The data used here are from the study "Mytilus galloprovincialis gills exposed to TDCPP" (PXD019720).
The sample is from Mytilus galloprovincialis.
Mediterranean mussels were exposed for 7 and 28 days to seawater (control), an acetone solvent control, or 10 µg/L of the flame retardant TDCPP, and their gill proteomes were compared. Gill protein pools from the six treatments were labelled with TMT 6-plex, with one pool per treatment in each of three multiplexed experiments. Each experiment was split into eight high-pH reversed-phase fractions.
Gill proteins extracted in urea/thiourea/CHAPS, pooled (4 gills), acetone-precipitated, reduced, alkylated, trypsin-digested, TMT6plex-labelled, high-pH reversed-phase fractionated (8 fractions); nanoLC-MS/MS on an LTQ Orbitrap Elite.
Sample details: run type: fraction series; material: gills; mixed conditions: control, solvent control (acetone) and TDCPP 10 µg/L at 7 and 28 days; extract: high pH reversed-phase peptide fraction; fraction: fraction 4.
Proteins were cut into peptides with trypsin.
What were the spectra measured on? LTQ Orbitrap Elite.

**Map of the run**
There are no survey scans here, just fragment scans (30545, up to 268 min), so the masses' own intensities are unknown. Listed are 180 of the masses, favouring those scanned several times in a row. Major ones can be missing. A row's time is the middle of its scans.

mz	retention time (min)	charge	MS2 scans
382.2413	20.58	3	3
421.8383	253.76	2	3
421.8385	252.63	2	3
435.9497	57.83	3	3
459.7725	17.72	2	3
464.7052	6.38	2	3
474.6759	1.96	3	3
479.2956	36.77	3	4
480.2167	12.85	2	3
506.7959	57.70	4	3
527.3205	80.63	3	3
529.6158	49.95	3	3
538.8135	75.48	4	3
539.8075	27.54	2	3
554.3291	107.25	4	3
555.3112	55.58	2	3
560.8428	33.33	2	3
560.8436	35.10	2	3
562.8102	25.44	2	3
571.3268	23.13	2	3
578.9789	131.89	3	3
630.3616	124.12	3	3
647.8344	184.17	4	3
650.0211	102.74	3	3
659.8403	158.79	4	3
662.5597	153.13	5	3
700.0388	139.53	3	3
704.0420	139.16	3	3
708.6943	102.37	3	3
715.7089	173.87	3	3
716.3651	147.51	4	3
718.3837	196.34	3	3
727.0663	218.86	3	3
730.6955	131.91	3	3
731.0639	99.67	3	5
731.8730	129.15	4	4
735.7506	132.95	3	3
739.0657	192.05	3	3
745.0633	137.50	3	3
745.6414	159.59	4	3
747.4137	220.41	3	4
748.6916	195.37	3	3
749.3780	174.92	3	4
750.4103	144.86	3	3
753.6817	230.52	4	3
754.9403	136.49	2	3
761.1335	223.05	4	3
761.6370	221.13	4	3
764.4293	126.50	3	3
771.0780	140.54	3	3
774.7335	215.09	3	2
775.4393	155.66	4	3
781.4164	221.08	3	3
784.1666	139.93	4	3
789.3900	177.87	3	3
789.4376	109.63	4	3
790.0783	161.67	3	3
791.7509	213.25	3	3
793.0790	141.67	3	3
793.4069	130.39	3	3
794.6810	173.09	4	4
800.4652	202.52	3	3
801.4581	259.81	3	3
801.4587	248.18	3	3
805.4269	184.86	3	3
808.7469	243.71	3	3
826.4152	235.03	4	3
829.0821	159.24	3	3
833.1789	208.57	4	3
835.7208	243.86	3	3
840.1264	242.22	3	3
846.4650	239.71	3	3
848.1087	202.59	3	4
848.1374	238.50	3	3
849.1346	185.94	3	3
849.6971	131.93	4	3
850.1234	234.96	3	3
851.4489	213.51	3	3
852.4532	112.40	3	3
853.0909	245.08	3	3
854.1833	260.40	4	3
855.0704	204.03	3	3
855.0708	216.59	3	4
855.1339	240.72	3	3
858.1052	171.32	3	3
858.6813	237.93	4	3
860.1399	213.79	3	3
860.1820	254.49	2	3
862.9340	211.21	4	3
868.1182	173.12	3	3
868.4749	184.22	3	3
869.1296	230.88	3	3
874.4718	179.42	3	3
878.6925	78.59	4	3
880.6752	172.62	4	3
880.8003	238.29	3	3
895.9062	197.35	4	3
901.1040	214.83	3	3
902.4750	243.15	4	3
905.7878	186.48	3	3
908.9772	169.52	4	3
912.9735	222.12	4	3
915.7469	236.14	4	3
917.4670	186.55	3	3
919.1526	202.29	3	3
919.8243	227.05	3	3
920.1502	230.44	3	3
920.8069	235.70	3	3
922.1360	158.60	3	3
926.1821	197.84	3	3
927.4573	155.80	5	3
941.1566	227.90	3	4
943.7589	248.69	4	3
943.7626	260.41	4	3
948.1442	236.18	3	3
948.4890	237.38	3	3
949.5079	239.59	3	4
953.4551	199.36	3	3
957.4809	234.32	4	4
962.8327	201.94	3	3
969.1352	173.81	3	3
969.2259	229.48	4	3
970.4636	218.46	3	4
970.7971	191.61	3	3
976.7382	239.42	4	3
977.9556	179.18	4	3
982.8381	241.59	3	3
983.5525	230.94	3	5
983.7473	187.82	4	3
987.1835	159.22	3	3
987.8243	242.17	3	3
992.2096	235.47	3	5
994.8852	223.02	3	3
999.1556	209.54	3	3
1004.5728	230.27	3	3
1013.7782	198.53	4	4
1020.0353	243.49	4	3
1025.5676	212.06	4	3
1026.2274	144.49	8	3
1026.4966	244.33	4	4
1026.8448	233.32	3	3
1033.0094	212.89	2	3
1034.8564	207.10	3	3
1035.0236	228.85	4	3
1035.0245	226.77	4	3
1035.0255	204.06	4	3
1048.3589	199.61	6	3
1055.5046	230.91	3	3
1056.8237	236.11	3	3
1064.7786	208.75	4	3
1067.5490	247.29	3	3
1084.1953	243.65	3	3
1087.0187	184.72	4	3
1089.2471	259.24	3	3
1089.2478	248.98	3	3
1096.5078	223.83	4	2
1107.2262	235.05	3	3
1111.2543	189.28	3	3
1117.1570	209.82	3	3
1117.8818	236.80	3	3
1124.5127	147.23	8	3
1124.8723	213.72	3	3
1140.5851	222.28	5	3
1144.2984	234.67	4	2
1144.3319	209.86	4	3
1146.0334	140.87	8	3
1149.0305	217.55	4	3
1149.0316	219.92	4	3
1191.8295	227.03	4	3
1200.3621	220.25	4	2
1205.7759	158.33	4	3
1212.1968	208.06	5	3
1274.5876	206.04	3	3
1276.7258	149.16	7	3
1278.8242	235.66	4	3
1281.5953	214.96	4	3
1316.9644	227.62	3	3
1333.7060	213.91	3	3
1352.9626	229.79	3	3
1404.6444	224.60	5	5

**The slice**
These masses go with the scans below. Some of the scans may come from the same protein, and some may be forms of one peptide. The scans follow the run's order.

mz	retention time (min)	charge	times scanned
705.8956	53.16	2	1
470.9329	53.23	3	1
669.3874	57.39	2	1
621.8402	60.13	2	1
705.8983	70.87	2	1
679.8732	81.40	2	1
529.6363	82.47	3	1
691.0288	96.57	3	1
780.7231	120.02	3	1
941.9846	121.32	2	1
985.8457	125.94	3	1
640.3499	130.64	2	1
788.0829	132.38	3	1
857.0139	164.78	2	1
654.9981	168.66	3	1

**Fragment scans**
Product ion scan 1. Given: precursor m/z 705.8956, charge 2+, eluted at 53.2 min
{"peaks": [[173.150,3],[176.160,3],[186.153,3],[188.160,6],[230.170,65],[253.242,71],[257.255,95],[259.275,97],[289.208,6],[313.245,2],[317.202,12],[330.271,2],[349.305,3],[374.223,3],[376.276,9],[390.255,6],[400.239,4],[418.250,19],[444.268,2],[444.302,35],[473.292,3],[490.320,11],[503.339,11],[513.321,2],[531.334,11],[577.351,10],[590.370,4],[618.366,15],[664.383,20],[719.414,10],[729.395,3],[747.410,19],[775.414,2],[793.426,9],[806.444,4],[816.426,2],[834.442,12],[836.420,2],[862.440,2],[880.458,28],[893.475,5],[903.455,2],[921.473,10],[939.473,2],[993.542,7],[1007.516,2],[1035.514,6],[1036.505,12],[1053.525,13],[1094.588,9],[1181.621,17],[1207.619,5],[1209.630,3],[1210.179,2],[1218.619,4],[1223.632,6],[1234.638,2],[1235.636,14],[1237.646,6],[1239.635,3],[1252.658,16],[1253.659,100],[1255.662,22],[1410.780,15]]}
Best match: (tmt)-STLSESSNK(tmt)
Assignment confidence: 99%
Also possible: none in contention
Source protein: Uncharacterized protein (MGAL_10B077567, A0A8B6HIW0)
Marked peaks:
m/z 376.276: y1
m/z 490.320: y2
m/z 577.351: y3
m/z 664.383: y4
m/z 793.426: y5
m/z 880.458: y6
m/z 993.542: y7
m/z 1094.588: y8
m/z 317.202: b1
m/z 418.250: b2
m/z 531.334: b3
m/z 618.366: b4
m/z 747.410: b5
m/z 834.442: b6
m/z 921.473: b7
m/z 1035.514: b8
m/z 473.292: y2-NH3
m/z 775.414: y5-H2O
m/z 862.440: y6-H2O
m/z 400.239: b2-H2O
m/z 513.321: b3-H2O
m/z 729.395: b5-H2O
m/z 816.426: b6-H2O
m/z 903.455: b7-H2O
m/z 289.208: a1
m/z 390.255: a2
m/z 503.339: a3
m/z 590.370: a4
m/z 719.414: a5
m/z 806.444: a6
m/z 893.475: a7
m/z 1007.516: a8
m/z 1410.780: parent
m/z 230.170: intact tag

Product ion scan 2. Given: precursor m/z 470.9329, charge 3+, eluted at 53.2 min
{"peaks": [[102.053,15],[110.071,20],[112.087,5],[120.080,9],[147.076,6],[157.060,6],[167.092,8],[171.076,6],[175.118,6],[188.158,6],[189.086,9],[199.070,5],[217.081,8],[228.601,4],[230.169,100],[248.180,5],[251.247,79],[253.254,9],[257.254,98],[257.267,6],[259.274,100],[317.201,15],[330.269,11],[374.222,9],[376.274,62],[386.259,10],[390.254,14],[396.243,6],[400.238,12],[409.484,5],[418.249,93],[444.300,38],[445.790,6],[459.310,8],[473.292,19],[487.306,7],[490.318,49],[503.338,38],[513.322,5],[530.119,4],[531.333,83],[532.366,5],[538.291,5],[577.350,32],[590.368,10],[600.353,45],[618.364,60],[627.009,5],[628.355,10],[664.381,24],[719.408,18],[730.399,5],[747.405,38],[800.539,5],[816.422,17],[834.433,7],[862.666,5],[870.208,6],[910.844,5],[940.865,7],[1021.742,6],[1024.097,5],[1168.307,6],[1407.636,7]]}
The same neutral mass as scan 1, at another charge and at about the same time. Recurring here: that scan's b3, b4, b5, b6, y1, y2, y3 and y4.
Best match: (tmt)-STLSESSNK(tmt)
Assignment confidence: 99%
Also possible: none in contention
Source protein: Uncharacterized protein (MGAL_10B077567, A0A8B6HIW0)
Marked peaks:
m/z 376.274: y1
m/z 490.318: y2
m/z 577.350: y3
m/z 664.381: y4
m/z 317.201: b1
m/z 418.249: b2
m/z 531.333: b3
m/z 618.364: b4
m/z 747.405: b5
m/z 834.433: b6
m/z 473.292: y2-NH3
m/z 400.238: b2-H2O
m/z 513.322: b3-H2O
m/z 600.353: b4-H2O
m/z 816.422: b6-H2O
m/z 390.254: a2
m/z 503.338: a3
m/z 590.368: a4
m/z 719.408: a5
m/z 189.086: internal SE-CO
m/z 199.070: internal SE-H2O
m/z 217.081: internal SE
m/z 230.169: intact tag

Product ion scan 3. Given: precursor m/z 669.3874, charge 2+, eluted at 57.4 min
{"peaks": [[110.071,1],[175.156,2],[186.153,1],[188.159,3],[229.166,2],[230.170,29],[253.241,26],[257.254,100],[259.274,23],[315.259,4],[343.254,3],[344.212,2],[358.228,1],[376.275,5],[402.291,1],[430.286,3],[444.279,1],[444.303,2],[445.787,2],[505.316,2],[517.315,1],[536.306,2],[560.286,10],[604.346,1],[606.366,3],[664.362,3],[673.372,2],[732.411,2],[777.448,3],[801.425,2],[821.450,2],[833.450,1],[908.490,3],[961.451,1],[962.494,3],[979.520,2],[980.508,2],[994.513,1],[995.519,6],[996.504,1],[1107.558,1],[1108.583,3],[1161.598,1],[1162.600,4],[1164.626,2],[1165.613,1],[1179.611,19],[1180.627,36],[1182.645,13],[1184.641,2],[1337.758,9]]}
Best match: (tmt)-LSSSQTEK(tmt)
Assignment confidence: 90%
Also possible: none in contention
Source protein: Propionyl-CoA carboxylase alpha chain, mitochondrial (MGAL_10B025747, A0A8B6EHM7)
Marked peaks:
m/z 376.275: y1
m/z 505.316: y2
m/z 606.366: y3
m/z 821.450: y5
m/z 908.490: y6
m/z 995.519: y7
m/z 343.254: b1
m/z 430.286: b2
m/z 517.315: b3
m/z 604.346: b4
m/z 732.411: b5
m/z 833.450: b6
m/z 962.494: b7
m/z 315.259: a1
m/z 402.291: a2
m/z 1337.758: parent
m/z 230.170: intact tag

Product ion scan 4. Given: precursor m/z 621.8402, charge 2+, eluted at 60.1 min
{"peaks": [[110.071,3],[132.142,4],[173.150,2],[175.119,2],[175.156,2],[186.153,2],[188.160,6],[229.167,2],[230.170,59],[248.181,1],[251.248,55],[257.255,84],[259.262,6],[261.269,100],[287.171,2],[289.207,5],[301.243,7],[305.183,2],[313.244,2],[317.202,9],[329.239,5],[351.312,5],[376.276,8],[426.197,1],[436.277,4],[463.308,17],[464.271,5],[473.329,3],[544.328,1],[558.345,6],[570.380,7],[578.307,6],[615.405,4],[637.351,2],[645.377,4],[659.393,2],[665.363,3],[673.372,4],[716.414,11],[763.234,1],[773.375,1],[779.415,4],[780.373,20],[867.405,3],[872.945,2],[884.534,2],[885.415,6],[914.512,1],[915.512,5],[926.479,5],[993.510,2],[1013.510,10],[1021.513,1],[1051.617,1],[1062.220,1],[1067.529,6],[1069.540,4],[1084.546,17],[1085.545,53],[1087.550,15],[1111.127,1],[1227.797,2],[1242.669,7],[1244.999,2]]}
Best match: (tmt)-SFNSDSK(tmt)
Assignment confidence: 90%
Also possible: none in contention
Source protein: PH domain-containing protein (MGAL_10B044939, A0A8B6BZI0)
Marked peaks:
m/z 376.276: y1
m/z 463.308: y2
m/z 665.363: y4
m/z 779.415: y5
m/z 926.479: y6
m/z 317.202: b1
m/z 464.271: b2
m/z 780.373: b5
m/z 867.405: b6
m/z 289.207: a1
m/z 436.277: a2
m/z 1242.669: parent
m/z 230.170: intact tag

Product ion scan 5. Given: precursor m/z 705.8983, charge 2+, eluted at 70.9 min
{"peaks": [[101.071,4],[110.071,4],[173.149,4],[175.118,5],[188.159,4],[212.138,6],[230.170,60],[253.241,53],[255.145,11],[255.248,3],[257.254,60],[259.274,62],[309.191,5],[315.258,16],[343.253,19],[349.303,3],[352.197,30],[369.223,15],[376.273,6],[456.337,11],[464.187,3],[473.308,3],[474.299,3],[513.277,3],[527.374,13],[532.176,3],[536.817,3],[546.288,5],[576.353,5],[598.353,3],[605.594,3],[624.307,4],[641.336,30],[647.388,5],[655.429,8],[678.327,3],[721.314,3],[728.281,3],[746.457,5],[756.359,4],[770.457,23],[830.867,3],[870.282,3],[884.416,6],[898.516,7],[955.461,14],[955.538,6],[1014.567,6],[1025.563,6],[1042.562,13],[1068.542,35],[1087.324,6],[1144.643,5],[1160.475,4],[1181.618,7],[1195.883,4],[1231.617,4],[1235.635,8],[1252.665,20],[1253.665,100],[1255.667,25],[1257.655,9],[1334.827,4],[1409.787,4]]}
Best match: (tmt)-IIAQDQGSPPR
Assignment confidence: 99%
Also possible: none in contention
Source protein: Cadherin domain-containing protein (MGAL_10B071601, A0A8B6GW69)
Marked peaks:
m/z 175.118: y1
m/z 369.223: y3
m/z 513.277: y5
m/z 641.336: y6
m/z 756.359: y7
m/z 884.416: y8
m/z 955.461: y9
m/z 1068.542: y10
m/z 343.253: b1
m/z 456.337: b2
m/z 527.374: b3
m/z 655.429: b4
m/z 770.457: b5
m/z 898.516: b6
m/z 955.538: b7
m/z 1042.562: b8
m/z 255.145: y2-NH3
m/z 352.197: y3-NH3
m/z 624.307: y6-NH3
m/z 315.258: a1
m/z 101.071: imm. Q
m/z 230.170: intact tag

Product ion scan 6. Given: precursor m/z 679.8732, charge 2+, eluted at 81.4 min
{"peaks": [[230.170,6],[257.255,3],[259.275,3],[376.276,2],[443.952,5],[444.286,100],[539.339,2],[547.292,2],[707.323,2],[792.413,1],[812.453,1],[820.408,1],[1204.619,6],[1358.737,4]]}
Best match: (tmt)-TC(cam)DTIYK(tmt)
Assignment confidence: 70%
Also possible: something else (30%)
Source protein: EF-hand domain-containing protein (MGAL_10B007700, A0A8B6CPI3), if the peptide is right
Marked peaks:
m/z 376.276: y1
m/z 539.339: y2
m/z 707.323: b4
m/z 820.408: b5
m/z 792.413: a5
m/z 1358.737: parent
m/z 230.170: intact tag

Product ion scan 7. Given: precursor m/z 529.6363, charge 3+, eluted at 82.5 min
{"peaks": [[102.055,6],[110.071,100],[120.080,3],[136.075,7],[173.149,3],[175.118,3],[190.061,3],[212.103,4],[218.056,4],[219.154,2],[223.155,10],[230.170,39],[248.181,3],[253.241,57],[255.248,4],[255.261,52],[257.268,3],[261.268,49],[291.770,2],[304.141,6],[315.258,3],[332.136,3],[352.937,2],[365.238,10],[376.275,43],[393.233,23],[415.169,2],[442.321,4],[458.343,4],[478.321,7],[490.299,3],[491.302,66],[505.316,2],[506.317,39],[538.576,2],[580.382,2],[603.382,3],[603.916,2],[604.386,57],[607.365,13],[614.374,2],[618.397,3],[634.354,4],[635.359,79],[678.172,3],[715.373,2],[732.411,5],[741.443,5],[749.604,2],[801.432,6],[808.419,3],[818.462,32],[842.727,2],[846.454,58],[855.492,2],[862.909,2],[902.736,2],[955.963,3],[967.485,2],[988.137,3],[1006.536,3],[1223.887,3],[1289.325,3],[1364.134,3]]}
Best match: (tmt)-YIEPNHIDK(tmt)
Assignment confidence: 99%
Also possible: none in contention
Source protein: a variant or close relative of Propionyl-CoA carboxylase alpha chain, mitochondrial (MGAL_10B025747, A0A8B6EHM7)
Marked peaks:
m/z 376.275: y1
m/z 491.302: y2
m/z 604.386: y3
m/z 741.443: y4
m/z 855.492: y5
m/z 393.233: b1
m/z 506.317: b2
m/z 635.359: b3
m/z 732.411: b4
m/z 846.454: b5
m/z 365.238: a1
m/z 478.321: a2
m/z 607.365: a3
m/z 818.462: a5
m/z 212.103: internal PN
m/z 102.055: imm. E
m/z 110.071: imm. H
m/z 136.075: imm. Y
m/z 230.170: intact tag

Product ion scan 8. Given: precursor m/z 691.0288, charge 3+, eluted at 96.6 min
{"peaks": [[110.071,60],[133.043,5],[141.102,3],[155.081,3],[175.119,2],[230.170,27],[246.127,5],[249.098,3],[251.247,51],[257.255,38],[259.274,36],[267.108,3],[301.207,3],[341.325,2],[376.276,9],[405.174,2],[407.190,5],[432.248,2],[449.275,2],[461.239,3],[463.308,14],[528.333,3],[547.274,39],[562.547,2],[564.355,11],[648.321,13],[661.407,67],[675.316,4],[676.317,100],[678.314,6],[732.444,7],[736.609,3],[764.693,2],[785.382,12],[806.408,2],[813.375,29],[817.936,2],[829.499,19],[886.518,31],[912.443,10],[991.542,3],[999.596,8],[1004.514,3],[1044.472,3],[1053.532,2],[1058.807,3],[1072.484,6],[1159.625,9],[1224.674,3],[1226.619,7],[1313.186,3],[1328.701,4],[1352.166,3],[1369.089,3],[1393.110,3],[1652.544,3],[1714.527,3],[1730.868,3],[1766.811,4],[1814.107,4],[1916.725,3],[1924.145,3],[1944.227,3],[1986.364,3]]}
Best match: (tmt)-MADEHVC(cam)IGPAPTSK(tmt)
Assignment confidence: 99%
Also possible: none in contention
Source protein: Propionyl-CoA carboxylase alpha chain, mitochondrial (MGAL_10B025747, A0A8B6EHM7)
Marked peaks:
m/z 376.276: y1
m/z 463.308: y2
m/z 564.355: y3
m/z 661.407: y4
m/z 732.444: y5
m/z 829.499: y6
m/z 886.518: y7
m/z 999.596: y8
m/z 1159.625: y9
m/z 432.248: b2
m/z 547.274: b3
m/z 676.317: b4
m/z 813.375: b5
m/z 407.190: b5^2
m/z 912.443: b6
m/z 1072.484: b7
m/z 648.321: a4
m/z 785.382: a5
m/z 1044.472: a7
m/z 155.081: internal GP
m/z 249.098: internal EH-H2O
m/z 267.108: internal EH
m/z 110.071: imm. H
m/z 133.043: imm. C(cam)
m/z 230.170: intact tag

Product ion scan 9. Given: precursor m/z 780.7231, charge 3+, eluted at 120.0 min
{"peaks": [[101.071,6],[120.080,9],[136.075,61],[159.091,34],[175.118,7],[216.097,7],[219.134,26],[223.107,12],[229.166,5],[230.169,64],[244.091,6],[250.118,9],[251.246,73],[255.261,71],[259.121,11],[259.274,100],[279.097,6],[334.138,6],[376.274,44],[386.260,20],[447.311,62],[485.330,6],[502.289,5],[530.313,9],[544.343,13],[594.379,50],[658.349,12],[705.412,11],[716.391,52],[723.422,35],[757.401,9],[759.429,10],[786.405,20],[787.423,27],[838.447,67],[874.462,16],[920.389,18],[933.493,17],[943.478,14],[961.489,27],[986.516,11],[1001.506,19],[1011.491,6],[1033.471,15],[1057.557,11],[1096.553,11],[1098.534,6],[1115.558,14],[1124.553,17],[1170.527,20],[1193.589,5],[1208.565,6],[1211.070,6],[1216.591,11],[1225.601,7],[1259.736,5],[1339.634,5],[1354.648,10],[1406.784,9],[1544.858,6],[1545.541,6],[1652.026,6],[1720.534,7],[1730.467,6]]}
Best match: WK(tmt)GDASSYTNYDEFAK(tmt)
Assignment confidence: 99%
Also possible: none in contention
Source protein: Uncharacterized protein (MGAL_10B077548, A0A8B6G9E9)
Marked peaks:
m/z 376.274: y1
m/z 447.311: y2
m/z 594.379: y3
m/z 723.422: y4
m/z 838.447: y5
m/z 1001.506: y6
m/z 1115.558: y7
m/z 1216.591: y8
m/z 544.343: b2
m/z 716.391: b4
m/z 787.423: b5
m/z 874.462: b6
m/z 961.489: b7
m/z 1124.553: b8
m/z 1225.601: b9
m/z 1339.634: b10
m/z 705.412: y4-H2O
m/z 1098.534: y7-NH3
m/z 943.478: b7-H2O
m/z 1208.565: b9-NH3
m/z 759.429: a5
m/z 933.493: a7
m/z 1096.553: a8
m/z 216.097: internal TN
m/z 244.091: internal GDA
m/z 279.097: internal YD
m/z 530.313: internal K(tmt)GD
m/z 120.080: imm. F
m/z 136.075: imm. Y
m/z 159.091: imm. W
m/z 230.169: intact tag

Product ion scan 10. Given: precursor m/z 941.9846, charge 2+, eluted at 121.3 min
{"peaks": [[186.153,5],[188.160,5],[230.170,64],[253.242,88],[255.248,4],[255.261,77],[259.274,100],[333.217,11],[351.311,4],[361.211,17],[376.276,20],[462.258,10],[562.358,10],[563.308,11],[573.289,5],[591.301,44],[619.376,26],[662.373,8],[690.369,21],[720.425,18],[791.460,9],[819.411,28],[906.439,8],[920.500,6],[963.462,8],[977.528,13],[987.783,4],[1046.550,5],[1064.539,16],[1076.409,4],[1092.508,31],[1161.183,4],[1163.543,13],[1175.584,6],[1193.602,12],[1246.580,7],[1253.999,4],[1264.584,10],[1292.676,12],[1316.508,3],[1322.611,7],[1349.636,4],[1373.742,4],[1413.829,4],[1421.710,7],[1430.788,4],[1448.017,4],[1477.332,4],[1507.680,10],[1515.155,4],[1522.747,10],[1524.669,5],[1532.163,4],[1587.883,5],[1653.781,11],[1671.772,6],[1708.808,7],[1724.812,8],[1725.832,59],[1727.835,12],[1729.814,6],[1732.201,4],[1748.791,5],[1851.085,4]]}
Best match: (tmt)-MTEVESGEATGWK(tmt)
Assignment confidence: 99%
Also possible: none in contention
Source protein: Uncharacterized protein (MGAL_10B077548, A0A8B6G9E9)
Marked peaks:
m/z 376.276: y1
m/z 562.358: y2
m/z 619.376: y3
m/z 720.425: y4
m/z 791.460: y5
m/z 920.500: y6
m/z 977.528: y7
m/z 1193.602: y9
m/z 1292.676: y10
m/z 1421.710: y11
m/z 1522.747: y12
m/z 361.211: b1
m/z 462.258: b2
m/z 591.301: b3
m/z 690.369: b4
m/z 819.411: b5
m/z 906.439: b6
m/z 963.462: b7
m/z 1092.508: b8
m/z 1163.543: b9
m/z 1264.584: b10
m/z 1507.680: b12
m/z 1046.550: y8-H2O
m/z 1175.584: y9-H2O
m/z 573.289: b3-H2O
m/z 1246.580: b10-H2O
m/z 333.217: a1
m/z 563.308: a3
m/z 662.373: a4
m/z 230.170: intact tag

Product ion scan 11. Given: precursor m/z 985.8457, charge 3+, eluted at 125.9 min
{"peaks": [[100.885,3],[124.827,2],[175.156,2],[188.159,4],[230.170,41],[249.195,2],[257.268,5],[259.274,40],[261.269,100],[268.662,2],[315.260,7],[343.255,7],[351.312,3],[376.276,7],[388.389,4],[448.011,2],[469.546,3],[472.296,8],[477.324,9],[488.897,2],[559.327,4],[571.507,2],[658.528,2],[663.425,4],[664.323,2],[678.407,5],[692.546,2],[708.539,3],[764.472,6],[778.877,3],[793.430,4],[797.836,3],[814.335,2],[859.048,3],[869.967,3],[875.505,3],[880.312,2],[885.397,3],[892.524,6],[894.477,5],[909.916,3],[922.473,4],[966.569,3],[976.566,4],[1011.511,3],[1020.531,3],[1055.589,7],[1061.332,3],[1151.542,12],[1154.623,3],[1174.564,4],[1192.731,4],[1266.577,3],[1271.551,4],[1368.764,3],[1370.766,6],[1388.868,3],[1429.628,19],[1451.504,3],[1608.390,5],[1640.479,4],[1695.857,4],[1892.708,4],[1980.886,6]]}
Best match: (tmt)-IESFSENDYDK(tmt)NYQTSVTK(tmt)
Assignment confidence: 75%
Also possible: something else (25%)
Marked peaks:
m/z 376.276: y1
m/z 477.324: y2
m/z 663.425: y4
m/z 764.472: y5
m/z 892.524: y6
m/z 1055.589: y7
m/z 343.255: b1
m/z 472.296: b2
m/z 559.327: b3
m/z 793.430: b5
m/z 922.473: b6
m/z 1151.542: b8
m/z 1429.628: b10
m/z 875.505: y6-NH3
m/z 894.477: y11-NH3^2
m/z 315.260: a1
m/z 230.170: intact tag

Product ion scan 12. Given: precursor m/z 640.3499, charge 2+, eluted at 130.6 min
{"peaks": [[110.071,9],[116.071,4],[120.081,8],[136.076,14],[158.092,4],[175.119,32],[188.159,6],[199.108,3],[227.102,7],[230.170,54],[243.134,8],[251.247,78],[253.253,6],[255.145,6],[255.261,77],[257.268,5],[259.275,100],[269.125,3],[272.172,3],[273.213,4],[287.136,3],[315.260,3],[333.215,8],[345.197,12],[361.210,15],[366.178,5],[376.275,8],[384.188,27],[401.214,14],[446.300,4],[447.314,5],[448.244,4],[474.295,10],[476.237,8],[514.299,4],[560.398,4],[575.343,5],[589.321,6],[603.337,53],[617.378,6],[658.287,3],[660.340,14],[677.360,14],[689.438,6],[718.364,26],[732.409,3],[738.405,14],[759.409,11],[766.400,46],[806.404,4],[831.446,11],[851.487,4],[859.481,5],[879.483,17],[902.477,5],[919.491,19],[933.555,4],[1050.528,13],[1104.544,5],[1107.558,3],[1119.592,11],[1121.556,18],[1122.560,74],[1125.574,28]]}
Best match: (tmt)-MLEYLPER
Assignment confidence: 99%
Also possible: none in contention
Source protein: Propionyl-CoA carboxylase alpha chain, mitochondrial (MGAL_10B025747, A0A8B6EHM7)
Marked peaks:
m/z 175.119: y1
m/z 401.214: y3
m/z 514.299: y4
m/z 677.360: y5
m/z 806.404: y6
m/z 919.491: y7
m/z 361.210: b1
m/z 474.295: b2
m/z 603.337: b3
m/z 766.400: b4
m/z 879.483: b5
m/z 158.092: y1-NH3
m/z 287.136: y2-NH3
m/z 384.188: y3-NH3
m/z 660.340: y5-NH3
m/z 333.215: a1
m/z 446.300: a2
m/z 575.343: a3
m/z 738.405: a4
m/z 851.487: a5
m/z 136.076: imm. Y
m/z 230.170: intact tag

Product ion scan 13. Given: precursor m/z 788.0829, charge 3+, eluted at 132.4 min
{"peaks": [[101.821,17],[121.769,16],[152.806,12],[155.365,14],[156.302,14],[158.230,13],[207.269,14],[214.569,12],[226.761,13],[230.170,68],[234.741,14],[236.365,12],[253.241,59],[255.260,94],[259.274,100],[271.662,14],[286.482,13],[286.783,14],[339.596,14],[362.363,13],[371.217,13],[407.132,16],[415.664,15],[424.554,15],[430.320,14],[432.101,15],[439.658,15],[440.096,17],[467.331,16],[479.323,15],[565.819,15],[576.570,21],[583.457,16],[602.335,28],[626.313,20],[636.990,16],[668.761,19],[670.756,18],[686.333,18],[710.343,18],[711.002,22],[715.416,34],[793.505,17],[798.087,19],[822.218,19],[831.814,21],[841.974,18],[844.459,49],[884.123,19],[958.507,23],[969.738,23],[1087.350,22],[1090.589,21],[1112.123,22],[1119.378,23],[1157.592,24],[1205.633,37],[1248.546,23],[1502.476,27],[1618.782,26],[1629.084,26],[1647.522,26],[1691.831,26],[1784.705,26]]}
Best match: (tmt)-GDISIENAQPDGSC(cam)VTLK(tmt)
Assignment confidence: 55%
Also possible: something else (45%)
Source protein: Uncharacterized protein (MGAL_10B077567, A0A8B6HIW0), if the peptide is right
Marked peaks:
m/z 1205.633: y9
m/z 602.335: b4
m/z 715.416: b5
m/z 844.459: b6
m/z 958.507: b7
m/z 1157.592: b9
m/z 1090.589: y8-H2O
m/z 230.170: intact tag

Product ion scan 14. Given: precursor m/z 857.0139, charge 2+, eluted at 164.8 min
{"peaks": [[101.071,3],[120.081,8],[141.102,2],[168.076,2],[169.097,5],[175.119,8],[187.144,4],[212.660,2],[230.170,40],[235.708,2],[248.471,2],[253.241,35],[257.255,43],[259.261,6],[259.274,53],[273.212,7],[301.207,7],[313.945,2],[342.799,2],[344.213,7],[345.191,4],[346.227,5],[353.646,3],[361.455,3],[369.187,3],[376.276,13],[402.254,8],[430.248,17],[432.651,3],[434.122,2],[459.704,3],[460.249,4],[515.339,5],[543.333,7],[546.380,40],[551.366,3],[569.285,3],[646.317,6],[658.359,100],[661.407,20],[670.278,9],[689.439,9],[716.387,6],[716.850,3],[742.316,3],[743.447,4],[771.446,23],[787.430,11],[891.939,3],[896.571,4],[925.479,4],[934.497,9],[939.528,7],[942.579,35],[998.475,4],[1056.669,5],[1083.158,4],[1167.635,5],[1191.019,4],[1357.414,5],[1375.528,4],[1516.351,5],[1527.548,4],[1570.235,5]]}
Best match: (tmt)-AEIDIPAIN(deam)GLK(tmt)
Assignment confidence: 99%
Also possible: none in contention
Source protein: Metalloendopeptidase (MGAL_10B089820, A0A8B6E910)
Marked peaks:
m/z 376.276: y1
m/z 546.380: y3
m/z 661.407: y4
m/z 942.579: y7
m/z 301.207: b1
m/z 430.248: b2
m/z 543.333: b3
m/z 658.359: b4
m/z 771.446: b5
m/z 939.528: b7
m/z 1167.635: b9
m/z 273.212: a1
m/z 402.254: a2
m/z 515.339: a3
m/z 743.447: a5
m/z 141.102: internal PA-CO
m/z 169.097: internal PA
m/z 230.170: intact tag

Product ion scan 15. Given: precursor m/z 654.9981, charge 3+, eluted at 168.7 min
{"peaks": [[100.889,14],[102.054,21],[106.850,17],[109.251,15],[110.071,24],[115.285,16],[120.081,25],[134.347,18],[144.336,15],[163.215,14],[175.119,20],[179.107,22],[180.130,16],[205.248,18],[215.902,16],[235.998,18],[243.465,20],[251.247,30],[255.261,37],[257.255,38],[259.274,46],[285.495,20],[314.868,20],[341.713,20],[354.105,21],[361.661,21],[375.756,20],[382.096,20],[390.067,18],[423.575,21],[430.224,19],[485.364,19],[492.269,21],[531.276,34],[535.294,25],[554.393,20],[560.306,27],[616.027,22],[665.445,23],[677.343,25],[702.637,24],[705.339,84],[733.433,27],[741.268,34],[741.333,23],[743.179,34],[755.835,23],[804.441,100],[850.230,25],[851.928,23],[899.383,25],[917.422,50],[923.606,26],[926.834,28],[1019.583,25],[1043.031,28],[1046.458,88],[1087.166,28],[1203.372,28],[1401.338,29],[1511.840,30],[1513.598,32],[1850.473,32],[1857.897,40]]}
Best match: (tmt)-WDSSPDELSNAMIIR
Assignment confidence: 90%
Also possible: none in contention
Source protein: Metalloendopeptidase (MGAL_10B089820, A0A8B6E910)
Marked peaks:
m/z 175.119: y1
m/z 804.441: y7
m/z 531.276: b2
m/z 705.339: b4
m/z 917.422: b6
m/z 1046.458: b7
m/z 677.343: a4
m/z 102.054: imm. E

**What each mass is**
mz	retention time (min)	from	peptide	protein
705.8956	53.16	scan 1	(tmt)-STLSESSNK(tmt)	Uncharacterized protein (A0A8B6HIW0)
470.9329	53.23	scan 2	(tmt)-STLSESSNK(tmt)	Uncharacterized protein (A0A8B6HIW0)
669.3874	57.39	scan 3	(tmt)-LSSSQTEK(tmt)	Propionyl-CoA carboxylase alpha chain, mitochondrial (A0A8B6EHM7)
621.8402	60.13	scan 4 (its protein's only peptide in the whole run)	(tmt)-SFNSDSK(tmt)	PH domain-containing protein (A0A8B6BZI0) (rests on one peptide)
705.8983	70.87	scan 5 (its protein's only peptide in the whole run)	(tmt)-IIAQDQGSPPR	Cadherin domain-containing protein (A0A8B6GW69) (rests on one peptide)
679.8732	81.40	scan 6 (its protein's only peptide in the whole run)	(tmt)-TC(cam)DTIYK(tmt) (uncertain)	EF-hand domain-containing protein (A0A8B6CPI3), if the peptide is right (rests on one peptide)
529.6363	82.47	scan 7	(tmt)-YIEPNHIDK(tmt)	a variant or close relative of Propionyl-CoA carboxylase alpha chain, mitochondrial (A0A8B6EHM7)
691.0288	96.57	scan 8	(tmt)-MADEHVC(cam)IGPAPTSK(tmt)	Propionyl-CoA carboxylase alpha chain, mitochondrial (A0A8B6EHM7)
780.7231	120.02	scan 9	WK(tmt)GDASSYTNYDEFAK(tmt)	Uncharacterized protein (A0A8B6G9E9)
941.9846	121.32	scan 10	(tmt)-MTEVESGEATGWK(tmt)	Uncharacterized protein (A0A8B6G9E9)
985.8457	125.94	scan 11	(tmt)-IESFSENDYDK(tmt)NYQTSVTK(tmt) (uncertain)	-
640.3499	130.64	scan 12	(tmt)-MLEYLPER	Propionyl-CoA carboxylase alpha chain, mitochondrial (A0A8B6EHM7)
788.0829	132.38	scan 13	(tmt)-GDISIENAQPDGSC(cam)VTLK(tmt) (uncertain)	Uncharacterized protein (A0A8B6HIW0), if the peptide is right
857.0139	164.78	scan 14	(tmt)-AEIDIPAIN(deam)GLK(tmt)	Metalloendopeptidase (A0A8B6E910)
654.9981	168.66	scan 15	(tmt)-WDSSPDELSNAMIIR	Metalloendopeptidase (A0A8B6E910)

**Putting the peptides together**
- Scans 3, 7, 8 and 12: 4 peptides of Propionyl-CoA carboxylase alpha chain, mitochondrial (MGAL_10B025747, A0A8B6EHM7) or of its close relatives.
- Scans 9 and 10: 2 peptides of Uncharacterized protein (MGAL_10B077548, A0A8B6G9E9). These scans cover residues 8-23 and 95-107 of its 122 residues.
- Scans 14 and 15: 2 peptides of Metalloendopeptidase (MGAL_10B089820, A0A8B6E910). These scans cover residues 488-502 and 685-696 of its 963 residues.